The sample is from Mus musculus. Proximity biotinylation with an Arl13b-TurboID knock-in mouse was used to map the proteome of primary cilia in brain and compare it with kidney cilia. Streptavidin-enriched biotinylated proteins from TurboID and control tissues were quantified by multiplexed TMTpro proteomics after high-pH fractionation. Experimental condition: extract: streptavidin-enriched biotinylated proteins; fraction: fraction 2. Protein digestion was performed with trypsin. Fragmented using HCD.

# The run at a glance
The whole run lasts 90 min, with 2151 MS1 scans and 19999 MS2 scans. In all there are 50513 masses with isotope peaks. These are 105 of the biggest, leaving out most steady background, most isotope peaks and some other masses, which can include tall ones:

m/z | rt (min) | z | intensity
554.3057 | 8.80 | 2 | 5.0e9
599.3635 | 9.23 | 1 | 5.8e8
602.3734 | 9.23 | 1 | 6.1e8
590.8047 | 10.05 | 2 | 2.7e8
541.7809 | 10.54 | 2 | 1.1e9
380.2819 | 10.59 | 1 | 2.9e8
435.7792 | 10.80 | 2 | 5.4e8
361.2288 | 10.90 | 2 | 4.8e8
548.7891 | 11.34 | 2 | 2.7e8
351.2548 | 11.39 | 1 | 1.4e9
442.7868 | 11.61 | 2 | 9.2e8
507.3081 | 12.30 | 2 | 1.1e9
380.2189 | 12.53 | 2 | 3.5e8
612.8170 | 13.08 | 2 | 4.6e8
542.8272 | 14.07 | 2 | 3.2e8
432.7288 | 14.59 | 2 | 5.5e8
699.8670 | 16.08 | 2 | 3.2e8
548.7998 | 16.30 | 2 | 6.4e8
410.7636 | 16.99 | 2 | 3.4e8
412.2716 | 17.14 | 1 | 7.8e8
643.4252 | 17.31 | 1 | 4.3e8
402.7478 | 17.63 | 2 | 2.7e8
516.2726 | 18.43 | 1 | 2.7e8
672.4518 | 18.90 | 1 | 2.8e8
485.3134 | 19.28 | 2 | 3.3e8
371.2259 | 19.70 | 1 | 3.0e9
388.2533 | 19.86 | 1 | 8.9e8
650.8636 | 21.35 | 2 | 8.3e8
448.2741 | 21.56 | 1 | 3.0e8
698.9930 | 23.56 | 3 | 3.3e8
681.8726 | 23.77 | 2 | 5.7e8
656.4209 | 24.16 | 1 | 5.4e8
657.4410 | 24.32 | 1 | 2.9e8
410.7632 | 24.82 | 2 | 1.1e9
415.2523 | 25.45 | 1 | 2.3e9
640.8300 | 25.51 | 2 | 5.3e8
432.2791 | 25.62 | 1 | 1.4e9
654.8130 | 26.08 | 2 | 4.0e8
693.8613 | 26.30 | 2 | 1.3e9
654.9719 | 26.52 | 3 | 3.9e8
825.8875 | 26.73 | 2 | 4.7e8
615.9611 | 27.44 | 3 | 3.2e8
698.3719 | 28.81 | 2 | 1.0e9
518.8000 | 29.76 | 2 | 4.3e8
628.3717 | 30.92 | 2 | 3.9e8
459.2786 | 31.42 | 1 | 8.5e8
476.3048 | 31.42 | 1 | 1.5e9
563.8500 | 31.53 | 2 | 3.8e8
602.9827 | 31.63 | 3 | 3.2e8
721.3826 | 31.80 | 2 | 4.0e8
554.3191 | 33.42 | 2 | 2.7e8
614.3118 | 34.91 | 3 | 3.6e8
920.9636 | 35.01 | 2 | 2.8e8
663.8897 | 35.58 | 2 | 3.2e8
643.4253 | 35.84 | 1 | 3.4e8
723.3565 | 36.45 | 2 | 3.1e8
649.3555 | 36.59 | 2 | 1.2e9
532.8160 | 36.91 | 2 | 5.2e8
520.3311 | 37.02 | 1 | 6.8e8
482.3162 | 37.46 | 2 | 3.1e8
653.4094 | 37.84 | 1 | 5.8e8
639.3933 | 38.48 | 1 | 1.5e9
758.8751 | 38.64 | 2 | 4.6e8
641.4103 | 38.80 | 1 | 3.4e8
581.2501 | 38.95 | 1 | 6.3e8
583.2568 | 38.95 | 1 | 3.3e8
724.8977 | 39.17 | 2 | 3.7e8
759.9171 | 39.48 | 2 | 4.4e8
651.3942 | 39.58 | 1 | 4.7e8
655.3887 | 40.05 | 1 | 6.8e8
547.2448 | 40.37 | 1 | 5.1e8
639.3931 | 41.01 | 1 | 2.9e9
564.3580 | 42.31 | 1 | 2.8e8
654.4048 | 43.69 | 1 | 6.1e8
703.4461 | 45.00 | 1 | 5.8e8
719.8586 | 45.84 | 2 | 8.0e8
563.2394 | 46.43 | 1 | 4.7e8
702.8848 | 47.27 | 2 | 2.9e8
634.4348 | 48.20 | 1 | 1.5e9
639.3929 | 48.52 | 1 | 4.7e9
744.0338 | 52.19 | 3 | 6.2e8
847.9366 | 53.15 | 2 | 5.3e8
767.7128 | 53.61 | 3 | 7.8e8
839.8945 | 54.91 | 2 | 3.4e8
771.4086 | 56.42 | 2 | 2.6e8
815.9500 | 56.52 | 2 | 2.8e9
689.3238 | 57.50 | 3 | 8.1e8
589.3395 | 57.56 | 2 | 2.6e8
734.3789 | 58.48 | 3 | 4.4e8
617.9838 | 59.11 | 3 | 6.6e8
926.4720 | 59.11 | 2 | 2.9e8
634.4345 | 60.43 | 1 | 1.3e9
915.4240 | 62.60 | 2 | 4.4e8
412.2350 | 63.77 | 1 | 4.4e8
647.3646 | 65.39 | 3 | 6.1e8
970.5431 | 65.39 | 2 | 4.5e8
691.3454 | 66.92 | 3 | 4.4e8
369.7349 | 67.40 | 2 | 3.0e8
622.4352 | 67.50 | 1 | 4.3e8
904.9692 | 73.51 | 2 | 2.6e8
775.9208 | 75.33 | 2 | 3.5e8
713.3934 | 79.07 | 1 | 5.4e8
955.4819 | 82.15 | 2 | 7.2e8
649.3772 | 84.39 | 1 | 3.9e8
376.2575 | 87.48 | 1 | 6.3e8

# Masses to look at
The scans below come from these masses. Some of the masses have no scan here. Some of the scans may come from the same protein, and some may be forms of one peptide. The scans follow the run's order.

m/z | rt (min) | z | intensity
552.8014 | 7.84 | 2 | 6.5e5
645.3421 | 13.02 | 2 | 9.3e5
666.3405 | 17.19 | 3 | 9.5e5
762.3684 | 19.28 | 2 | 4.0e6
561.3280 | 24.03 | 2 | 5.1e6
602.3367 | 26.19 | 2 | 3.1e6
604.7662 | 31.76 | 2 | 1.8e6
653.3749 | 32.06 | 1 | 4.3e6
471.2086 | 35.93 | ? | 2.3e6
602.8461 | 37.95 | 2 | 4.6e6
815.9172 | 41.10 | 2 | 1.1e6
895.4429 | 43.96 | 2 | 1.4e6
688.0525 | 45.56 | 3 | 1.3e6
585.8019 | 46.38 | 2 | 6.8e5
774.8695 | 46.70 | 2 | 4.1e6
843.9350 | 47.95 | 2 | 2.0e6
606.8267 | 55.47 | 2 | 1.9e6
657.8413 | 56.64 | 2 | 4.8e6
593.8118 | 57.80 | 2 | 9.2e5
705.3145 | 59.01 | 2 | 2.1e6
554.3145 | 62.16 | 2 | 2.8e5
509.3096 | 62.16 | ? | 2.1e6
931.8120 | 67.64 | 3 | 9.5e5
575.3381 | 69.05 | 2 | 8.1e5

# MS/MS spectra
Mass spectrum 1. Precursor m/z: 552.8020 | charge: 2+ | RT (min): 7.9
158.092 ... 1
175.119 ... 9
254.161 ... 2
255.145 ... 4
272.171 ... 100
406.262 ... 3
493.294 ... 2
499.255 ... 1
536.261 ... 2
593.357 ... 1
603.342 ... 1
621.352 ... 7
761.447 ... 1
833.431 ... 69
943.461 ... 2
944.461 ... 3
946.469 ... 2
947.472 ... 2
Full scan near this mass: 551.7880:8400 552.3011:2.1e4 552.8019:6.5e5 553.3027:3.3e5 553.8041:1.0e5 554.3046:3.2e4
ID: (+304.21)-TSQPDPR
Match confidence: 98%
Annotation: y2 (272.171), b5 (833.431), y1 (175.119), b3 (621.352), y2-NH3 (255.145), b1 (406.262), b2 (493.294), y2-H2O (254.161), a3 (593.357), b3-H2O (603.342), y1-NH3 (158.092)

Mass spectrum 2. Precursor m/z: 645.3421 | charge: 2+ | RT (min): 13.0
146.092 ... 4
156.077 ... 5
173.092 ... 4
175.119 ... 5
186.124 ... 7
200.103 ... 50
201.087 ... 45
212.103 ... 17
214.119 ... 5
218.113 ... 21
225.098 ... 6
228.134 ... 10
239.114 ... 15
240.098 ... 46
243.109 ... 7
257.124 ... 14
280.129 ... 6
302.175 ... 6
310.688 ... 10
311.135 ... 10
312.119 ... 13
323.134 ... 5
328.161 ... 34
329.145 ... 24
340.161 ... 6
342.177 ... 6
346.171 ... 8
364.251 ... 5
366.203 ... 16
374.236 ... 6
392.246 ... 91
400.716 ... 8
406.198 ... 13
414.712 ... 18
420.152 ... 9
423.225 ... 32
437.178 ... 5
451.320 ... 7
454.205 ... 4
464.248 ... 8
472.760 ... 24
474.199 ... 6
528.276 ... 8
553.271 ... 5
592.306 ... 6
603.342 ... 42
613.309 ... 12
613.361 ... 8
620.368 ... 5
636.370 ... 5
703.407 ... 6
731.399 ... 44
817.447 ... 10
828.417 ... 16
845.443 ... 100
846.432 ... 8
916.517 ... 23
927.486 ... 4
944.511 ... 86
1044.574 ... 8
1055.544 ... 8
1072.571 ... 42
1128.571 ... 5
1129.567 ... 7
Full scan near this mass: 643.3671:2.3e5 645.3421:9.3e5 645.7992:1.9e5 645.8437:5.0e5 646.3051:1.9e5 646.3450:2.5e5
ID: (+304.21)-SPNQNVQQA
Match confidence: 99%
Annotation: b5 (845.443), b1 (392.246), b6 (944.511), y2-H2O (200.103), y2-NH3 (201.087), b4 (731.399), b7 (1072.571), b3 (603.342), y3-H2O (328.161), y3-NH3 (329.145), a6 (916.517), y2 (218.113), int(PN) (212.103), b5-NH3 (828.417), int(QQ) (257.124), a5 (817.447), int(VQ) (228.134), a7 (1044.574), y3 (346.171), b7-NH3 (1055.544), int(NQ) (243.109), int(NV-CO) (186.124), int(QNV) (342.177), int(PNQ) (340.161), a4 (703.407), int(PNQNV) (553.271), int(NV) (214.119), a1 (364.251), int(PNQN) (454.205), b6-NH3 (927.486)

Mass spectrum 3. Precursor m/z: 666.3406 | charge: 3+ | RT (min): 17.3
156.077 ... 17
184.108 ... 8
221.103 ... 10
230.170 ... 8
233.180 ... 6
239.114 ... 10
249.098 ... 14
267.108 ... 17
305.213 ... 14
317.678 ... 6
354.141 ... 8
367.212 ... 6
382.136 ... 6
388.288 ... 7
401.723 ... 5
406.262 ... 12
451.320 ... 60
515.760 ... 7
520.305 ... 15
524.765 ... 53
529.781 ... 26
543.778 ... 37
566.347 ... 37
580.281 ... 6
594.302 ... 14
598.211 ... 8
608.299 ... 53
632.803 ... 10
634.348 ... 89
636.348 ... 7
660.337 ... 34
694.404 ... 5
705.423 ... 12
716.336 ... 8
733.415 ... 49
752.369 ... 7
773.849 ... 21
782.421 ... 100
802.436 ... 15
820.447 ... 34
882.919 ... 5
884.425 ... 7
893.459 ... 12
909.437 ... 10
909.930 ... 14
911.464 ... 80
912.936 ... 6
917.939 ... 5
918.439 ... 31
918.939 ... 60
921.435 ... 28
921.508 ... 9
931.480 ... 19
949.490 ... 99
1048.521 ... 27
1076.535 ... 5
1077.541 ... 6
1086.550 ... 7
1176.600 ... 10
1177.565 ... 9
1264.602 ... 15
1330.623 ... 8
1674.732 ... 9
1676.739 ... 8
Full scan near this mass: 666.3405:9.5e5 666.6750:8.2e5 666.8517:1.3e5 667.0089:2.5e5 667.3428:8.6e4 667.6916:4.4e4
ID: (+304.21)-TNNVSEHEDTDK(+304.21)
Match confidence: 99%
Annotation: y4 (782.421), b6 (949.490), b3 (634.348), y5 (911.464), y1 (451.320), b8(2+) (608.299), y6(2+) (524.765), b4 (733.415), y2 (566.347), b7(2+) (543.778), b5 (820.447), p-H2O(3+) (660.337), y6 (1048.521), b11(2+) (773.849), b6-H2O (931.480), int(EH) (267.108), b2 (520.305), y8 (1264.602), b5-H2O (802.436), int(EH-H2O) (249.098), whole tag (305.213), y5-H2O (893.459), a4 (705.423), b1 (406.262), int(EH-CO) (239.114), y8(2+) (632.803), y7 (1177.565), int(SEH) (354.141), b10(2+) (716.336), b9 (1330.623), y6-H2O(2+) (515.760), b7 (1086.550), int(HED) (382.136), y7-H2O(2+) (580.281)

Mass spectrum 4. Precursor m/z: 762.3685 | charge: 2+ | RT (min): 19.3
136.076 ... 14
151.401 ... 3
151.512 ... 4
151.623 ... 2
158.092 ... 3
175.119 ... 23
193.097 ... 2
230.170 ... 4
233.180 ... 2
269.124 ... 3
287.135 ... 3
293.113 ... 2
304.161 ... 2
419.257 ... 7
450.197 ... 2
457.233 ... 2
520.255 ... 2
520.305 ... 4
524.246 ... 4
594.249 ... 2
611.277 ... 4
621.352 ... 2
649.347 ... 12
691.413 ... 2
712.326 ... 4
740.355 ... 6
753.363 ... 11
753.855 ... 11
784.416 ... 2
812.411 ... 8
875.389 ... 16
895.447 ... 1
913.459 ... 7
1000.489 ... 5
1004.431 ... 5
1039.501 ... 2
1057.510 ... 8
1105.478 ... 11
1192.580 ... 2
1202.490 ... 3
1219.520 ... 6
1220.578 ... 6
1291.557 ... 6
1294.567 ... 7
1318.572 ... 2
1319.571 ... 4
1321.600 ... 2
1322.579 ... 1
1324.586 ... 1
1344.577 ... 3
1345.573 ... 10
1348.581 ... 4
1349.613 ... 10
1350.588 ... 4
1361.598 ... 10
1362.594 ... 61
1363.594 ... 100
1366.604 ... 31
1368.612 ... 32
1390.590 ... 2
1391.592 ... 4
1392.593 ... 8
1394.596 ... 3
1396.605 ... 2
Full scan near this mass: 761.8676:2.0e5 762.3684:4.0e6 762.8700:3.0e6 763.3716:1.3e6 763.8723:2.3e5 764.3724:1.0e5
ID: (+304.21)-NTEYTSGYER
Match confidence: 99%
Annotation: y1 (175.119), y7 (875.389), imm Y (136.076), b3 (649.347), p-H2O(2+) (753.363), p-NH3(2+) (753.855), y9 (1105.478), b9 (1349.613), b7 (1057.510), b4 (812.411), b1 (419.257), b5 (913.459), b8 (1220.578), y8 (1004.431), b6 (1000.489), y6 (712.326), y4 (524.246), y5 (611.277), b2 (520.305), y1-NH3 (158.092), y2-NH3 (287.135), y3-NH3 (450.197), b7-H2O (1039.501), a8 (1192.580), y5-NH3 (594.249), y2 (304.161), a3 (621.352), a4 (784.416), b5-H2O (895.447)

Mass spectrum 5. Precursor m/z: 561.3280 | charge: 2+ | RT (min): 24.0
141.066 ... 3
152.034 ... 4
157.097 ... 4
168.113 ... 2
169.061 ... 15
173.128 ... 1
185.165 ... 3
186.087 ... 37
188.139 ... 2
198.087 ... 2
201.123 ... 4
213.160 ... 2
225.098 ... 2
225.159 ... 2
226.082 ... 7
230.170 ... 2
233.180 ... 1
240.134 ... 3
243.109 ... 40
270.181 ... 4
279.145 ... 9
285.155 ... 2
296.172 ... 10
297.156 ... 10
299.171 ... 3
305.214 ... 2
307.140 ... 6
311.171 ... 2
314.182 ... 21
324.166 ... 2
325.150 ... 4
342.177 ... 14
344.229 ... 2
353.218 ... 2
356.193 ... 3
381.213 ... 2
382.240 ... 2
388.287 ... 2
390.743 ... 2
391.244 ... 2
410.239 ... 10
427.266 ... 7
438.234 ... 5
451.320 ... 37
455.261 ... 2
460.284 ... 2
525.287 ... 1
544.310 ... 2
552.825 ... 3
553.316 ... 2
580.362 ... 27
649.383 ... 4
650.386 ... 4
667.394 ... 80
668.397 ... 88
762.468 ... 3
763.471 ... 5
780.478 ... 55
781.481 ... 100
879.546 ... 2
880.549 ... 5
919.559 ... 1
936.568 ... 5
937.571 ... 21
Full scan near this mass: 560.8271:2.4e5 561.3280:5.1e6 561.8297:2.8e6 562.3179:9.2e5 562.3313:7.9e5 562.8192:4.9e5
ID: GQGVLSEK(+304.21)
Match confidence: 99%
Annotation: y3 (667.394), y4 (780.478), b3 (243.109), b2 (186.087), y1 (451.320), y2 (580.362), a4 (314.182), b2-NH3 (169.061), b4 (342.177), a5 (427.266), b3-NH3 (226.082), y6 (936.568), b5-NH3 (438.234), int(GVL) (270.181), b4-NH3 (325.150), int(GV) (157.097), y3-H2O (649.383), int(LS) (201.123), y4-H2O (762.468), int(VL-CO) (185.165), b4-H2O (324.166), b5 (455.261), whole tag (305.214), y5 (879.546), y4(2+) (390.743), int(QGV) (285.155), int(VL) (213.160), b3-H2O (225.098), int(LS-CO) (173.128)

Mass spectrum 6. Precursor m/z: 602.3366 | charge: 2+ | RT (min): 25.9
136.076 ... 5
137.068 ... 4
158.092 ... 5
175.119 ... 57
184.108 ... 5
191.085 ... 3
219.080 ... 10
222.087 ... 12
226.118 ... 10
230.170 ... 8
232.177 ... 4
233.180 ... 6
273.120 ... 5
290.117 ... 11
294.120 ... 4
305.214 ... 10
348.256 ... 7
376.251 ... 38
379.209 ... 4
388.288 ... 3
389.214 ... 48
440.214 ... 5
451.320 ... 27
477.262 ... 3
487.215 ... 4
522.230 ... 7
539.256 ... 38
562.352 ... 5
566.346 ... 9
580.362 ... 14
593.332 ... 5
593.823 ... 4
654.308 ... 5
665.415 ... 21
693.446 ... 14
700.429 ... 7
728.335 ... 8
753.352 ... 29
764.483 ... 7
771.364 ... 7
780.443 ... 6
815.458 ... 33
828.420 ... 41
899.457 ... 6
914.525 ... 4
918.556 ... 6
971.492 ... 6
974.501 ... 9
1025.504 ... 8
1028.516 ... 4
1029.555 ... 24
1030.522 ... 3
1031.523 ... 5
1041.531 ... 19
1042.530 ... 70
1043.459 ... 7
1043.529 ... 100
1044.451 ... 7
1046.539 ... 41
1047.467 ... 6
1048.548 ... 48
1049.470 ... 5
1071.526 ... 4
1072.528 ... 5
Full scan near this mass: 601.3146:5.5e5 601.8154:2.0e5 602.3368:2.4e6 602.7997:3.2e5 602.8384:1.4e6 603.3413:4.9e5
ID: (+304.21)-APQVDVDR
Match confidence: 95%
Annotation: y1 (175.119), y3 (389.214), y7 (828.420), b1 (376.251), b5 (815.458), b7 (1029.555), whole tag (305.214), b4 (700.429), a1 (348.256), y2-NH3 (273.120), p-H2O(2+) (593.332), int(PQVD) (440.214), y1-NH3 (158.092), int(PQVDVD) (654.308), y4-NH3 (487.215), b6 (914.525), p-NH3(2+) (593.823)

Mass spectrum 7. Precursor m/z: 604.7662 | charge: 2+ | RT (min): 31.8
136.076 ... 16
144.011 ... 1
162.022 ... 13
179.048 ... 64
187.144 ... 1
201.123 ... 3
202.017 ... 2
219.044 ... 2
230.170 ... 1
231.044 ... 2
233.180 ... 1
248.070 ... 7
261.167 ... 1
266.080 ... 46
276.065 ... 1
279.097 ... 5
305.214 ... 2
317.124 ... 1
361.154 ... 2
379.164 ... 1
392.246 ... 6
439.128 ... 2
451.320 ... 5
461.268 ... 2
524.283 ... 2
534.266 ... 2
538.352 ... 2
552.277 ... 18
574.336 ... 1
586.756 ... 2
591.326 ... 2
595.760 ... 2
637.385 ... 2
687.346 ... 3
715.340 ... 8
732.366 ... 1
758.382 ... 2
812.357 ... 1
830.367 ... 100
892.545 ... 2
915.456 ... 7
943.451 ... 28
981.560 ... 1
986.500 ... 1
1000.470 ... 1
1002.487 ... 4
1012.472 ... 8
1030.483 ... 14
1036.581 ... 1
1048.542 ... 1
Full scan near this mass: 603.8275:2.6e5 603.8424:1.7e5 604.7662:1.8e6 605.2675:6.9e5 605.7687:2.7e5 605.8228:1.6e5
ID: (+304.21)-SC(+57.02)YDLSC(+57.02)
Match confidence: 99%
Annotation: b4 (830.367), y1 (179.048), y2 (266.080), b5 (943.451), b2 (552.277), imm Y (136.076), b6 (1030.483), b3 (715.340), b6-H2O (1012.472), a5 (915.456), y2-H2O (248.070), b1 (392.246), int(YD) (279.097), a6 (1002.487), a3 (687.346), int(LS) (201.123), y3-H2O (361.154), a2 (524.283), p-H2O(2+) (595.760), whole tag (305.214), b2-H2O (534.266), int(C(+57.02)YD) (439.128), y3 (379.164), b4-H2O (812.357)

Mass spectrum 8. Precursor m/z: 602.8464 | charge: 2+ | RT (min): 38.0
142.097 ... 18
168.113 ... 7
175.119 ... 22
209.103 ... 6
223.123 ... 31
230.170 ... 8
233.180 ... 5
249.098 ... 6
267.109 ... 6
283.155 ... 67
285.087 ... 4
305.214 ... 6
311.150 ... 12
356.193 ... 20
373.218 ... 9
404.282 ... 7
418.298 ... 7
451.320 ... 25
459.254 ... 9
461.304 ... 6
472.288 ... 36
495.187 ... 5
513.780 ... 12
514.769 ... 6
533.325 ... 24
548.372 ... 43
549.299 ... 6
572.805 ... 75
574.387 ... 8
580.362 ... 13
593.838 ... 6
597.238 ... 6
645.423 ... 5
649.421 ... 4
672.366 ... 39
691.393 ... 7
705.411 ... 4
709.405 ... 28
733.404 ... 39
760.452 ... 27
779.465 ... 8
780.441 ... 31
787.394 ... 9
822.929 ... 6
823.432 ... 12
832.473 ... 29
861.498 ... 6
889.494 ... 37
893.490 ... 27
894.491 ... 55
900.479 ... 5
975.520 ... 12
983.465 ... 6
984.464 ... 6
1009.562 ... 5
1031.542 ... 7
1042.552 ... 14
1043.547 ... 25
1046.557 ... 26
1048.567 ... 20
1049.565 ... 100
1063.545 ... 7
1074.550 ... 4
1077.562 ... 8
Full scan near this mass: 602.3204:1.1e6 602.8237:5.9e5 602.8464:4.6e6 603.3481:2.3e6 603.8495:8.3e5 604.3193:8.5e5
ID: (+304.21)-LDAEVPTR
Match confidence: 90%
Annotation: y6 (672.366), b4 (733.404), y4 (472.288), b5 (832.473), b2 (533.325), y1 (175.119), y3-NH3 (356.193), y3 (373.218), y7 (787.394), b1 (418.298), p-H2O(2+) (593.838), whole tag (305.214), a4 (705.411)

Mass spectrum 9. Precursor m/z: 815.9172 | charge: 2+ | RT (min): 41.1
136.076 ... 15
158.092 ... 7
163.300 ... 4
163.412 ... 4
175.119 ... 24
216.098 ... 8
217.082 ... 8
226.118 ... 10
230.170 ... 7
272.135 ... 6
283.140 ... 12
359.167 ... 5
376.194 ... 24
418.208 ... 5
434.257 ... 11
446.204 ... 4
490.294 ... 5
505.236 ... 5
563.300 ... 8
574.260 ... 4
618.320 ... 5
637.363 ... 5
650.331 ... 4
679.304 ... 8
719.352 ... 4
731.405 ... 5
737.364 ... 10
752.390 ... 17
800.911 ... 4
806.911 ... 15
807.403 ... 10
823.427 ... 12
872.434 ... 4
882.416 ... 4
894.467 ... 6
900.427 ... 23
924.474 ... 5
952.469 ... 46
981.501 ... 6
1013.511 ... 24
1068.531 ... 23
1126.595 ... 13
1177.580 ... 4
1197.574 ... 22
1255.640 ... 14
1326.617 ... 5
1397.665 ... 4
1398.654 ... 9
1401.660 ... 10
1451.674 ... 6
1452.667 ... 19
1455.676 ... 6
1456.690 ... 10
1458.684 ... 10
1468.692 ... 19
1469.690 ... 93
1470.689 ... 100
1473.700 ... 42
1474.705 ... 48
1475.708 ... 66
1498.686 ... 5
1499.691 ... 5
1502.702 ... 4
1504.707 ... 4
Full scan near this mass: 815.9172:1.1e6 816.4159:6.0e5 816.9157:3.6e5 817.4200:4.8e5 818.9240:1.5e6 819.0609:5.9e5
ID: (+304.21)-EESSYLLESNR
Match confidence: 99%
Annotation: y3 (376.194), b6 (1013.511), y1 (175.119), y9 (1068.531), b5 (900.427), y10 (1197.574), imm Y (136.076), p-H2O(2+) (806.911), b8 (1255.640), b7 (1126.595), b1 (434.257), p-NH3(2+) (807.403), b4 (737.364), b2 (563.300), y1-NH3 (158.092), y2-NH3 (272.135), y8 (981.501), y7 (894.467), y5 (618.320), y3-NH3 (359.167), y6 (731.405), y4 (505.236), b4-H2O (719.352), a5 (872.434), b3 (650.331), b5-H2O (882.416)

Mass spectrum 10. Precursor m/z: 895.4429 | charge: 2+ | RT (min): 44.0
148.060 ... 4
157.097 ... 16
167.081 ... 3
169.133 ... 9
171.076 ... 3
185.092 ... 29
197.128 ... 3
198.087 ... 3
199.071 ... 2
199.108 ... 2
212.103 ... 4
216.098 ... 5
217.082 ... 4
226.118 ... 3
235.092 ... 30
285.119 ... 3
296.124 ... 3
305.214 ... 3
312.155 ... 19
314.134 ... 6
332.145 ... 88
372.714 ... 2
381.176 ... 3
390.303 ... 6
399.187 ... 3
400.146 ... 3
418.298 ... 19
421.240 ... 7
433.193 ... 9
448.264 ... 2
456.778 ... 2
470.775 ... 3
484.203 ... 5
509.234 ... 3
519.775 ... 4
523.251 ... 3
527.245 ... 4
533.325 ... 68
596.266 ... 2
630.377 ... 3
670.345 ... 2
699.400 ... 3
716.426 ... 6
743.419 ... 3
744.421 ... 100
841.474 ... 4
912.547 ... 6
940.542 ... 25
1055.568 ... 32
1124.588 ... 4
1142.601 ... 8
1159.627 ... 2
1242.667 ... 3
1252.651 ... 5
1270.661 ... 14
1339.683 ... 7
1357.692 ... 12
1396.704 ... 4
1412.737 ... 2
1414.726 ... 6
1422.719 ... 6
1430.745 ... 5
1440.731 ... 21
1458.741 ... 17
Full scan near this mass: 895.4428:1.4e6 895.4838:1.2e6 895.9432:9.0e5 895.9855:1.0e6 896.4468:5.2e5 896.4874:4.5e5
ID: (+304.21)-IDPNPVDSQSTPSE
Match confidence: 99%
Annotation: b4 (744.421), y3 (332.145), b2 (533.325), b7 (1055.568), y2 (235.092), int(PS) (185.092), b6 (940.542), b11-H2O (1440.731), int(PVD) (312.155), b1 (418.298), b11 (1458.741), int(PS-CO) (157.097), b9 (1270.661), b10 (1357.692), y4 (433.193), int(PV-CO) (169.133), b8 (1142.601), b10-H2O (1339.683), a6 (912.547), a4 (716.426), a1 (390.303), y3-H2O (314.134), a11 (1430.745), int(SQ) (216.098), b9-H2O (1252.651), int(PVDSQ) (527.245), y1 (148.060), b8-H2O (1124.588), b5 (841.474), int(PN) (212.103), y2-H2O (217.082), int(PNPVD) (523.251), int(PVDS) (399.187), b3 (630.377), int(PS-H2O) (167.081), int(SQ-H2O) (198.087), int(PV) (197.128), whole tag (305.214), a9 (1242.667), int(TP) (199.108)

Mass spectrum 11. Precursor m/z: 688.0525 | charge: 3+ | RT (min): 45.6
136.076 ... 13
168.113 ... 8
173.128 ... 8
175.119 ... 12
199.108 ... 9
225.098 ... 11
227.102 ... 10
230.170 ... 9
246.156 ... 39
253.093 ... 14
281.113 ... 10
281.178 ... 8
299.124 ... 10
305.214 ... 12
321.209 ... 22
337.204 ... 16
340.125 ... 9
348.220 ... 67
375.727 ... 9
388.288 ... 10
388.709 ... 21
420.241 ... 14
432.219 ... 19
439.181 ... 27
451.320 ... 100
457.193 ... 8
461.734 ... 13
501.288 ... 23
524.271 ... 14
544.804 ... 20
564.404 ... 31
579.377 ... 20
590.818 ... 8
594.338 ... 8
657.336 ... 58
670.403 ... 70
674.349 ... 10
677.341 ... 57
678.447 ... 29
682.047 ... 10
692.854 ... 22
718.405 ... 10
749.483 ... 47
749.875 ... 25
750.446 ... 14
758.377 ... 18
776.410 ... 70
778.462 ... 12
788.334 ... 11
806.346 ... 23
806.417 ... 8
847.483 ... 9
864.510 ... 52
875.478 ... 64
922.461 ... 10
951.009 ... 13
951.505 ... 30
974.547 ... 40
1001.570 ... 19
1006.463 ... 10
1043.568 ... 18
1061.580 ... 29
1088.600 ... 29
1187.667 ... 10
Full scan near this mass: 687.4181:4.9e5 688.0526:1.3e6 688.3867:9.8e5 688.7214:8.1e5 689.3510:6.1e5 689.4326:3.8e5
ID: (+304.21)-DEQVVVSHDANLK(+304.21)
Match confidence: 99%
Annotation: y1 (451.320), b4 (776.410), b5 (875.478), b9(2+) (657.336), b3 (677.341), y5 (864.510), y4 (749.483), b6 (974.547), y2 (564.404), y7 (1088.600), b7 (1061.580), y3 (678.447), b11(2+) (749.875), y6(2+) (501.288), b10(2+) (692.854), y7(2+) (544.804), y6 (1001.570), b7-H2O (1043.568), int(HD) (253.093), b1 (420.241), whole tag (305.214), int(SH) (225.098), p-H2O(3+) (682.047), y8 (1187.667), y5-NH3 (847.483), int(SHD) (340.125), b12(2+) (806.417), b8-H2O(2+) (590.818), y8(2+) (594.338)

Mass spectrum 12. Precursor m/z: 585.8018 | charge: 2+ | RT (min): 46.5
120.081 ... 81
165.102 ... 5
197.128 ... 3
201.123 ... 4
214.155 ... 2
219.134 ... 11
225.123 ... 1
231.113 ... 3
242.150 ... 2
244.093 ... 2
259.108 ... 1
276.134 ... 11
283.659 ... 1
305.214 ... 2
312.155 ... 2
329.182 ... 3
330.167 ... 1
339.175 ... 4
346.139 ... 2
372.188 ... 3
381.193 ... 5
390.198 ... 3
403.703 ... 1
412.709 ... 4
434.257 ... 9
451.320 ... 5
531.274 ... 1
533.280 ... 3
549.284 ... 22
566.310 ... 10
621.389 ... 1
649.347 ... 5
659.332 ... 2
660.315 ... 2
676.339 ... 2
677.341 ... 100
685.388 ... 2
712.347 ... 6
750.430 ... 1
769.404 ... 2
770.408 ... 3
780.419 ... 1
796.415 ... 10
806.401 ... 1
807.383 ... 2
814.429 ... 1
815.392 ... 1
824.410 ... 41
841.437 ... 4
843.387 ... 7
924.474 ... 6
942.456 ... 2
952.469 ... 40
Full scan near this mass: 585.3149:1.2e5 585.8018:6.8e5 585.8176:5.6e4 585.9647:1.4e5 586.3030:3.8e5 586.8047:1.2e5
ID: (+304.21)-EDQFQLS
Match confidence: 98%
Annotation: b3 (677.341), imm F (120.081), b4 (824.410), b5 (952.469), b2 (549.284), int(QF) (276.134), y2 (219.134), a4 (796.415), b1 (434.257), a5 (924.474), a3 (649.347), y2-H2O (201.123), y3-H2O (329.182), int(QL-CO) (214.155), whole tag (305.214), b3-H2O (659.332), int(DQ) (244.093), b4-NH3 (807.383), b3-NH3 (660.315), int(QL) (242.150), b2-H2O (531.274), y3-NH3 (330.167), b4-H2O (806.401)

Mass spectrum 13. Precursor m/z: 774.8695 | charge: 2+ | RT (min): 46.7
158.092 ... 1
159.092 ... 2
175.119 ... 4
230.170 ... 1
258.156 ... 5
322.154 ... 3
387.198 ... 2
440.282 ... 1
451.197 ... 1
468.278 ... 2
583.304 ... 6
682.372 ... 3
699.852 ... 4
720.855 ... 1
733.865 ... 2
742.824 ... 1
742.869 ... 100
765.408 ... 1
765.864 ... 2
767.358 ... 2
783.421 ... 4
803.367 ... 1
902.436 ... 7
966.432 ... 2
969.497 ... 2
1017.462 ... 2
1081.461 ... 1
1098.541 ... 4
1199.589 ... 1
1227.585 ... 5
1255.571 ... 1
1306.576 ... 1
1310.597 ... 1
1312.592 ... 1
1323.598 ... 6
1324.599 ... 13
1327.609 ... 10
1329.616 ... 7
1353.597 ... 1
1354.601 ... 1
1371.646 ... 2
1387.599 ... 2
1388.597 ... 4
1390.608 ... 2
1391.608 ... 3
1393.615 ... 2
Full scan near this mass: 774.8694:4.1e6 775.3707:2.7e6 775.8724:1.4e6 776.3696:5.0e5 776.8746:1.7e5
ID: (+304.21)-YDVTWEEM(+15.99)R
Match confidence: 99%
Annotation: p-CH4SO(2+) (742.869), y7-CH4SO (902.436), b2 (583.304), y2-CH4SO (258.156), b7 (1227.585), b4 (783.421), b6 (1098.541), y1 (175.119), b3 (682.372), y2 (322.154), y7 (966.432), y8-CH4SO (1017.462), b1 (468.278), p-H2O(2+) (765.864), y3-CH4SO (387.198), imm W (159.092), b5 (969.497), y1-NH3 (158.092), b4-H2O (765.408), y3 (451.197), y6-CH4SO (803.367), a1 (440.282), a7 (1199.589), y8 (1081.461)

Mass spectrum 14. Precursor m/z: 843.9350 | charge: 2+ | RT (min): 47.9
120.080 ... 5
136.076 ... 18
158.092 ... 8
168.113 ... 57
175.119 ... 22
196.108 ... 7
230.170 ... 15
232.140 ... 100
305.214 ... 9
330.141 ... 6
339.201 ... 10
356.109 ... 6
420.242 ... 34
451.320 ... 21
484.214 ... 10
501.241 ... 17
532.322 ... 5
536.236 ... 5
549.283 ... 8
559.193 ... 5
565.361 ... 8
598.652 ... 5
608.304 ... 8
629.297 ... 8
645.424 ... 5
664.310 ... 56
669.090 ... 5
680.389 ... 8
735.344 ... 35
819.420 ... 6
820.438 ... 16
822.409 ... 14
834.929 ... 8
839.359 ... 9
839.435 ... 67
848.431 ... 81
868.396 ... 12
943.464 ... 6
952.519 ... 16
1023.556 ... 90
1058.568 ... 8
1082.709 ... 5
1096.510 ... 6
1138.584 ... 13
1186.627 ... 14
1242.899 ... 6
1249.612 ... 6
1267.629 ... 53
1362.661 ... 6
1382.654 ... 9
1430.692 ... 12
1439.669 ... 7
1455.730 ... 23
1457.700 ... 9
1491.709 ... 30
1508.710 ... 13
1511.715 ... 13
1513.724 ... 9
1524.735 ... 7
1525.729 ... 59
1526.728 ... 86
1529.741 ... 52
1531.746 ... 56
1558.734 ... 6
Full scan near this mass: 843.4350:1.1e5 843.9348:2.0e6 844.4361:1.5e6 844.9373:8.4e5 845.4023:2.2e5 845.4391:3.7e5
ID: (+304.21)-DEDALPLQGPDGR
Match confidence: 99%
Annotation: y2 (232.140), y10 (1023.556), b5 (848.431), y8 (839.435), b3 (664.310), y12 (1267.629), b4 (735.344), b1 (420.242), b11 (1455.730), y1 (175.119), y5 (501.241), a5 (820.438), y9 (952.519), b8 (1186.627), y8-NH3 (822.409), y11 (1138.584), int(PLQ) (339.201), y5-NH3 (484.214), whole tag (305.214), int(PLQGPD) (608.304), b7 (1058.568), y6 (629.297), y1-NH3 (158.092), b2 (549.283), p-H2O(2+) (834.929), y3-NH3 (330.141), y12-H2O (1249.612)

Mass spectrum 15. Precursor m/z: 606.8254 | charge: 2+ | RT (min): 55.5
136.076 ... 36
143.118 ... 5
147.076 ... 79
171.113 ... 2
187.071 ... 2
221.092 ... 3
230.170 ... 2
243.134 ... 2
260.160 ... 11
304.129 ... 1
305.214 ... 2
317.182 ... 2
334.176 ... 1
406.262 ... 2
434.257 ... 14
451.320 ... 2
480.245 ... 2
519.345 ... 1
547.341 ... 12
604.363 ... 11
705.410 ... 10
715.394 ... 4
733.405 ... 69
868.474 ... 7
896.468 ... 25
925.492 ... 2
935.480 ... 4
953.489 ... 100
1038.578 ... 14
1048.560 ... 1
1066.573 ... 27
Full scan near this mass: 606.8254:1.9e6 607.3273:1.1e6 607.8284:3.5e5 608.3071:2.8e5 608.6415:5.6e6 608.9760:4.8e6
ID: (+304.21)-ELGEYGLQ
Match confidence: 99%
Annotation: b6 (953.489), y1 (147.076), b4 (733.405), imm Y (136.076), b7 (1066.573), b5 (896.468), a7 (1038.578), b1 (434.257), b2 (547.341), y2 (260.160), b3 (604.363), a4 (705.410), a5 (868.474), int(LG-CO) (143.118), b6-H2O (935.480), b4-H2O (715.394), int(YG) (221.092), y2-NH3 (243.134), a1 (406.262), y3 (317.182), int(GE) (187.071), a6 (925.492), whole tag (305.214), y4 (480.245), int(LG) (171.113), a2 (519.345), b7-H2O (1048.560), int(YGL) (334.176)

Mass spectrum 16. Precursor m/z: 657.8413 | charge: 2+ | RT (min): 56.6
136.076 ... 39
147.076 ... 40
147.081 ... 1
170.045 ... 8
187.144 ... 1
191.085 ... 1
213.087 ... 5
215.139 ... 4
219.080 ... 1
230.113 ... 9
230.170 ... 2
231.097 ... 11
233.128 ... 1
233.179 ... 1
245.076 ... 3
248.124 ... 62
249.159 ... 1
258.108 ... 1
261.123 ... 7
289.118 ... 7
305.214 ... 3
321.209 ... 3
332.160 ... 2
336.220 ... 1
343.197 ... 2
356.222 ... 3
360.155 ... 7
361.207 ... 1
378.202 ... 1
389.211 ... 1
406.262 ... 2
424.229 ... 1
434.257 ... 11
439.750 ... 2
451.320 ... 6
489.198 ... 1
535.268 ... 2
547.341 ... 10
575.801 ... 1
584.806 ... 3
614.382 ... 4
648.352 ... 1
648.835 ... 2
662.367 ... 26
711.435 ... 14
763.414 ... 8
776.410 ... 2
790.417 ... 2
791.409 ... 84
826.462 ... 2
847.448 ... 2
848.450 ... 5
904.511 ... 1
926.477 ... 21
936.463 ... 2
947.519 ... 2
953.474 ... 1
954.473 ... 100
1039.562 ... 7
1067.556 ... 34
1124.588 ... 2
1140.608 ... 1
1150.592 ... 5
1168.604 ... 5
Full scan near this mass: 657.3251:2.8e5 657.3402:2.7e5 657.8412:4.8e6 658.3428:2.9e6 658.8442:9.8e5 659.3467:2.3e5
ID: (+304.21)-EIDEYITQ
Match confidence: 99%
Annotation: b5 (954.473), b4 (791.409), y2 (248.124), y1 (147.076), imm Y (136.076), b6 (1067.556), b3 (662.367), a5 (926.477), b1 (434.257), y2-NH3 (231.097), b2 (547.341), y2-H2O (230.113), a4 (763.414), a6 (1039.562), b7-H2O (1150.592), b7 (1168.604), int(IT) (215.139), int(DE) (245.076), whole tag (305.214), b5-H2O (936.463), a1 (406.262), y3-H2O (343.197), p-H2O(2+) (648.835), int(IT-CO) (187.144), y3 (361.207), int(YIT) (378.202), a7 (1140.608)

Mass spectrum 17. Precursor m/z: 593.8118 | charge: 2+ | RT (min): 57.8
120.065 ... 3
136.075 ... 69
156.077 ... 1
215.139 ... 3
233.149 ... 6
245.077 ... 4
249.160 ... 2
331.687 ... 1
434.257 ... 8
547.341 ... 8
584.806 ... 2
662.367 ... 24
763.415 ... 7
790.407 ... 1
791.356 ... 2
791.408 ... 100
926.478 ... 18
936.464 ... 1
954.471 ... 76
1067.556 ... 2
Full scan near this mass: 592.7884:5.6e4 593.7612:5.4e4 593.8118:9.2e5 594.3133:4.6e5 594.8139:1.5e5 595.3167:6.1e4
Relative to scan 16, the neutral mass is about 128.06 Da lighter. Recurring here: scan 16's b1, b2, b3, b4, b5 and b6. Moved by the same mass: scan 16's y2 to 120.065 (y1 here), y3 to 233.149 (y2 here).
ID: (+304.21)-EIDEYIT
Match confidence: 99%
Annotation: b4 (791.408), b5 (954.471), imm Y (136.075), b3 (662.367), a5 (926.478), b1 (434.257), b2 (547.341), a4 (763.415), y2 (233.149), int(DE) (245.077), y2-H2O (215.139), y1 (120.065), b6 (1067.556), p-H2O(2+) (584.806), b5-H2O (936.464)

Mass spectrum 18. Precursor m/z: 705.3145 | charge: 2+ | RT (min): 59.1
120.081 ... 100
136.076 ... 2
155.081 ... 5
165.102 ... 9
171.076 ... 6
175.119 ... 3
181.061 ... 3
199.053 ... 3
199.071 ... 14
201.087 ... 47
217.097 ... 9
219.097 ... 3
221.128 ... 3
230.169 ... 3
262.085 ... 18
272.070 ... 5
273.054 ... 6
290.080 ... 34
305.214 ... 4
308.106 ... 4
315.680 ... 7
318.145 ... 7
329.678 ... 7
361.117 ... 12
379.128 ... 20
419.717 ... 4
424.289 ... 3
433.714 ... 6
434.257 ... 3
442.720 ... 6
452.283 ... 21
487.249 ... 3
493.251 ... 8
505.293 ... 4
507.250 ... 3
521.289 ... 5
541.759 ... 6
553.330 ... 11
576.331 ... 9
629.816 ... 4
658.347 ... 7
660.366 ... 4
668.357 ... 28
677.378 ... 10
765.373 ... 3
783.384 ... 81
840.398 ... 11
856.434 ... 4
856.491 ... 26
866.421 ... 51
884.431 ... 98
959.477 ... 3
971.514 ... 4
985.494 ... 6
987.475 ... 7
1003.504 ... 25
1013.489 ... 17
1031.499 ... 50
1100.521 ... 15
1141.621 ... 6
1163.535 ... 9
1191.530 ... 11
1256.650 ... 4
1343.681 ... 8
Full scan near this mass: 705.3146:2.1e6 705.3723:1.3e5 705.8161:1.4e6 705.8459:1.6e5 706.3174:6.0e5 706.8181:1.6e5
ID: (+304.21)-FTDDTFC(+57.02)EA
Match confidence: 99%
Annotation: imm F (120.081), b5 (884.431), b4 (783.384), b5-H2O (866.421), b6 (1031.499), y2-H2O (201.087), int(C(+57.02)E) (290.080), b3 (668.357), a6 (1003.504), b1 (452.283), y3 (379.128), int(C(+57.02)E-CO) (262.085), b6-H2O (1013.489), y3-H2O (361.117), b7 (1191.530), b2 (553.330), a7 (1163.535), int(C(+57.02)E-H2O) (272.070), a5 (856.434), int(FC(+57.02)) (308.106), whole tag (305.214), b4-H2O (765.373), y2 (219.097), a1 (424.289)

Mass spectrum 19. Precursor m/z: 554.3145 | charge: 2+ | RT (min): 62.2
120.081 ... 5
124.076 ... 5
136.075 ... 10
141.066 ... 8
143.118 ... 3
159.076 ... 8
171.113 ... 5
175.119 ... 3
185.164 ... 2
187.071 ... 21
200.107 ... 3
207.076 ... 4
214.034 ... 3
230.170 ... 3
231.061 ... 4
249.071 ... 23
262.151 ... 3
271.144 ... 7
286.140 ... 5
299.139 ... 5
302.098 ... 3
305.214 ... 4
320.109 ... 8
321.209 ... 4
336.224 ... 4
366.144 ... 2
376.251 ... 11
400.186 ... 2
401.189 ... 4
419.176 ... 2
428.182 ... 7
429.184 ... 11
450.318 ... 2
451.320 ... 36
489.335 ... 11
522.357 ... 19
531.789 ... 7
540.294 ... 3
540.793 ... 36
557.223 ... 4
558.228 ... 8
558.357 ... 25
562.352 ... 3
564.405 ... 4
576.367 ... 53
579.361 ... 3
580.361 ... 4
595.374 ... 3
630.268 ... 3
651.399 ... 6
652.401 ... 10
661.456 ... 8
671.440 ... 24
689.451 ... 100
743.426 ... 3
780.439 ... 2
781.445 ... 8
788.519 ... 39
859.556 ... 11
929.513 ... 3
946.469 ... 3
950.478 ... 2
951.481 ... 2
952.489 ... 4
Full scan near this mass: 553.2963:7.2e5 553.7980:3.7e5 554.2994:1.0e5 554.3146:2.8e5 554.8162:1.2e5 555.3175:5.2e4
ID: (+304.21)-ALSIVADD
Match confidence: 99%
Annotation: b4 (689.451), b3 (576.367), b5 (788.519), b3-H2O (558.357), b4-H2O (671.440), y2 (249.071), int(AD) (187.071), b1 (376.251), b6 (859.556), b2 (489.335), int(AD-CO) (159.076), a4 (661.456), y3 (320.109), int(VA) (171.113), int(VAD) (286.140), y2-H2O (231.061), whole tag (305.214), y3-H2O (302.098), int(VA-CO) (143.118), y4 (419.176)

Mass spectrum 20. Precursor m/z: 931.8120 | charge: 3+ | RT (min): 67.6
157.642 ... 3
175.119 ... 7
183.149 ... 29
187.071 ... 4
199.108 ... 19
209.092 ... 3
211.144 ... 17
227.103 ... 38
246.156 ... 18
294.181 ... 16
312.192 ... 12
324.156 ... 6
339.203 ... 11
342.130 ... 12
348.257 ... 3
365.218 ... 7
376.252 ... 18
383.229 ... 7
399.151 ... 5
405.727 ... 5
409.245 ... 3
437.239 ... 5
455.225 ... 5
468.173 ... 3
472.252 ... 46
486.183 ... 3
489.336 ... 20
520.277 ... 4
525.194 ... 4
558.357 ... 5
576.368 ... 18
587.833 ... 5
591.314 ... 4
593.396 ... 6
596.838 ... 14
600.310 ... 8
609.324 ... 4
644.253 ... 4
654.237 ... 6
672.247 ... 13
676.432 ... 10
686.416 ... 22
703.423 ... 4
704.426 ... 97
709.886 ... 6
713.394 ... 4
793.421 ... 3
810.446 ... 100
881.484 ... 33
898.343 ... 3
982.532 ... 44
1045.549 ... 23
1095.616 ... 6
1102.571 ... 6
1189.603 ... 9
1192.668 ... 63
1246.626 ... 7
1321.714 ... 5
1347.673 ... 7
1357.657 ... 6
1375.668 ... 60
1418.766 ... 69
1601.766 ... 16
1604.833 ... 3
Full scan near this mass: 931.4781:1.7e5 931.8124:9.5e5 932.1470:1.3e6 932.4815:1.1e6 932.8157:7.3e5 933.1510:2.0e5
ID: (+304.21)-ALSQPEDGSGEPEPLTAPLQPEAR
Match confidence: 99%
Annotation: y7 (810.446), b4 (704.426), y13 (1418.766), y11 (1192.668), b11 (1375.668), y4 (472.252), y9 (982.532), int(PE) (227.103), y8 (881.484), int(PL-CO) (183.149), b7 (1045.549), b4-H2O (686.416), b2 (489.336), int(PE-CO) (199.108), b3 (576.368), y2 (246.156), b1 (376.252), int(PL) (211.144), int(PLT-H2O) (294.181), b13 (1601.766), y11(2+) (596.838), int(PED) (342.130), int(PLT) (312.192), int(PLQ) (339.203), a4 (676.432), b9 (1189.603), y5 (600.310), y1 (175.119), int(PLTA) (383.229), a11 (1347.673), b10 (1246.626), b8 (1102.571), y10 (1095.616), int(PEP) (324.156), y13(2+) (709.886), b11-H2O (1357.657), int(PEPL) (437.239), y4-NH3 (455.225), b3-H2O (558.357), int(PEDG) (399.151), y11-H2O(2+) (587.833), y7(2+) (405.727), y12 (1321.714), int(GE) (187.071), int(PEPLTA) (609.324), y6 (713.394), y7-NH3 (793.421), int(PEDGS) (486.183), int(PE-H2O) (209.092), a1 (348.257), y15 (1604.833)

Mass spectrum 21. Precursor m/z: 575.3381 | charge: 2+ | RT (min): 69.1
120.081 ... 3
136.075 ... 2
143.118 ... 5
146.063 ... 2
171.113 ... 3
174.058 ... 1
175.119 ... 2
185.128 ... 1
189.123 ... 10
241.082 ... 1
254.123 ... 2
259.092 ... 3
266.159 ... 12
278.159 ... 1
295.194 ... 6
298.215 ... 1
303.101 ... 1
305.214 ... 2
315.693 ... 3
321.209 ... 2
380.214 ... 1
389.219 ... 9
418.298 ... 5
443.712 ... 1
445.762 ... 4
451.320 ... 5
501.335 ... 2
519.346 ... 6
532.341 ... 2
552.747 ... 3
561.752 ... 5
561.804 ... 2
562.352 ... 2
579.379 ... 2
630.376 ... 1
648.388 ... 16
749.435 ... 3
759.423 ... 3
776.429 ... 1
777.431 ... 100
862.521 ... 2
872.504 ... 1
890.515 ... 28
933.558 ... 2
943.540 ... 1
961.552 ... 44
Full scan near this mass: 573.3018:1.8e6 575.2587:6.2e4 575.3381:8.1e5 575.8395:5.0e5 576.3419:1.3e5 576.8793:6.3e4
ID: (+304.21)-LTEELAVA
Match confidence: 99%
Annotation: b4 (777.431), b6 (961.552), b5 (890.515), b3 (648.388), y2 (189.123), b2 (519.346), b1 (418.298), a4 (749.435), int(EE) (259.092), y2-H2O (171.113), b4-H2O (759.423), a5 (862.521), a6 (933.558), b2-H2O (501.335), whole tag (305.214), int(EE-H2O) (241.082), b5-H2O (872.504), int(LA) (185.128), b3-H2O (630.376), b6-H2O (943.540)

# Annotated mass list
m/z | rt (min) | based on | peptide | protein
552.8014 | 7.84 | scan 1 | (+304.21)-TSQPDPR | Reep2
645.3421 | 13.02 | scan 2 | (+304.21)-SPNQNVQQA | Pkp1
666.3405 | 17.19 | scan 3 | (+304.21)-TNNVSEHEDTDK(+304.21) | Copb1
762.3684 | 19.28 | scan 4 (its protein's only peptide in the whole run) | (+304.21)-NTEYTSGYER | Hace1 (rests on one peptide)
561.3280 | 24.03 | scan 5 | GQGVLSEK(+304.21) | Reep2
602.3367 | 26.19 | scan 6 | (+304.21)-APQVDVDR | Gars1
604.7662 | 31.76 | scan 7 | (+304.21)-SC(+57.02)YDLSC(+57.02) | Gars1
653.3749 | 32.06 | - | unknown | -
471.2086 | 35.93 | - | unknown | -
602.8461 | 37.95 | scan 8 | (+304.21)-LDAEVPTR | Pkp1
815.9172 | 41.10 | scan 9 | (+304.21)-EESSYLLESNR | Rufy3
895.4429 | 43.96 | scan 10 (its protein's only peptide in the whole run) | (+304.21)-IDPNPVDSQSTPSE | Tiprl (rests on one peptide)
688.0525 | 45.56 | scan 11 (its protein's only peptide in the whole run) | (+304.21)-DEQVVVSHDANLK(+304.21) | Gdpd1 (rests on one peptide)
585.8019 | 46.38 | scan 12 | (+304.21)-EDQFQLS | Copb1
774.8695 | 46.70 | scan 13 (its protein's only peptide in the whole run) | (+304.21)-YDVTWEEM(+15.99)R | Emc2 (rests on one peptide)
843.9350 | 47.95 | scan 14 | (+304.21)-DEDALPLQGPDGR | Reep2
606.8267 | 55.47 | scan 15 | (+304.21)-ELGEYGLQ | Aldh2
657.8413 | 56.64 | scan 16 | (+304.21)-EIDEYITQ | Reep2
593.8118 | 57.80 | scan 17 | (+304.21)-EIDEYIT | Reep2
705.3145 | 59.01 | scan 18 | (+304.21)-FTDDTFC(+57.02)EA | Rab12
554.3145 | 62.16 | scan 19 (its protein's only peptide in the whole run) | (+304.21)-ALSIVADD | Bin3 (rests on one peptide)
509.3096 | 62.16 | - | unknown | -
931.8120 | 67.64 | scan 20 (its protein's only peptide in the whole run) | (+304.21)-ALSQPEDGSGEPEPLTAPLQPEAR | Amfr (rests on one peptide)
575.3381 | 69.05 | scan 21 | (+304.21)-LTEELAVA | Rufy3

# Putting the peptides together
- Scans 1, 5, 14, 16 and 17: 5 peptides of Receptor expression-enhancing protein 2 (Reep2, Q8VCD6). These scans cover residues 102-109, 140-147, 161-173 and 200-206 of its 254 residues.
- Scans 2 and 8: 2 peptides of Plakophilin-1 (Pkp1, P97350). These scans cover residues 299-307 and 466-473 of its 728 residues.
- Scans 3 and 12: 2 peptides of Coatomer subunit beta (Copb1, Q9JIF7). These scans cover residues 367-378 and 686-692 of its 953 residues.
- Scans 6 and 7: 2 peptides of Glycine--tRNA ligase (Gars1, Q9CZD3). These scans cover residues 76-83 and 455-461 of its 729 residues.
- Scans 9 and 21: 2 peptides of Protein RUFY3 (Rufy3, Q9D394). These scans cover residues 295-302 and 318-328 of its 469 residues.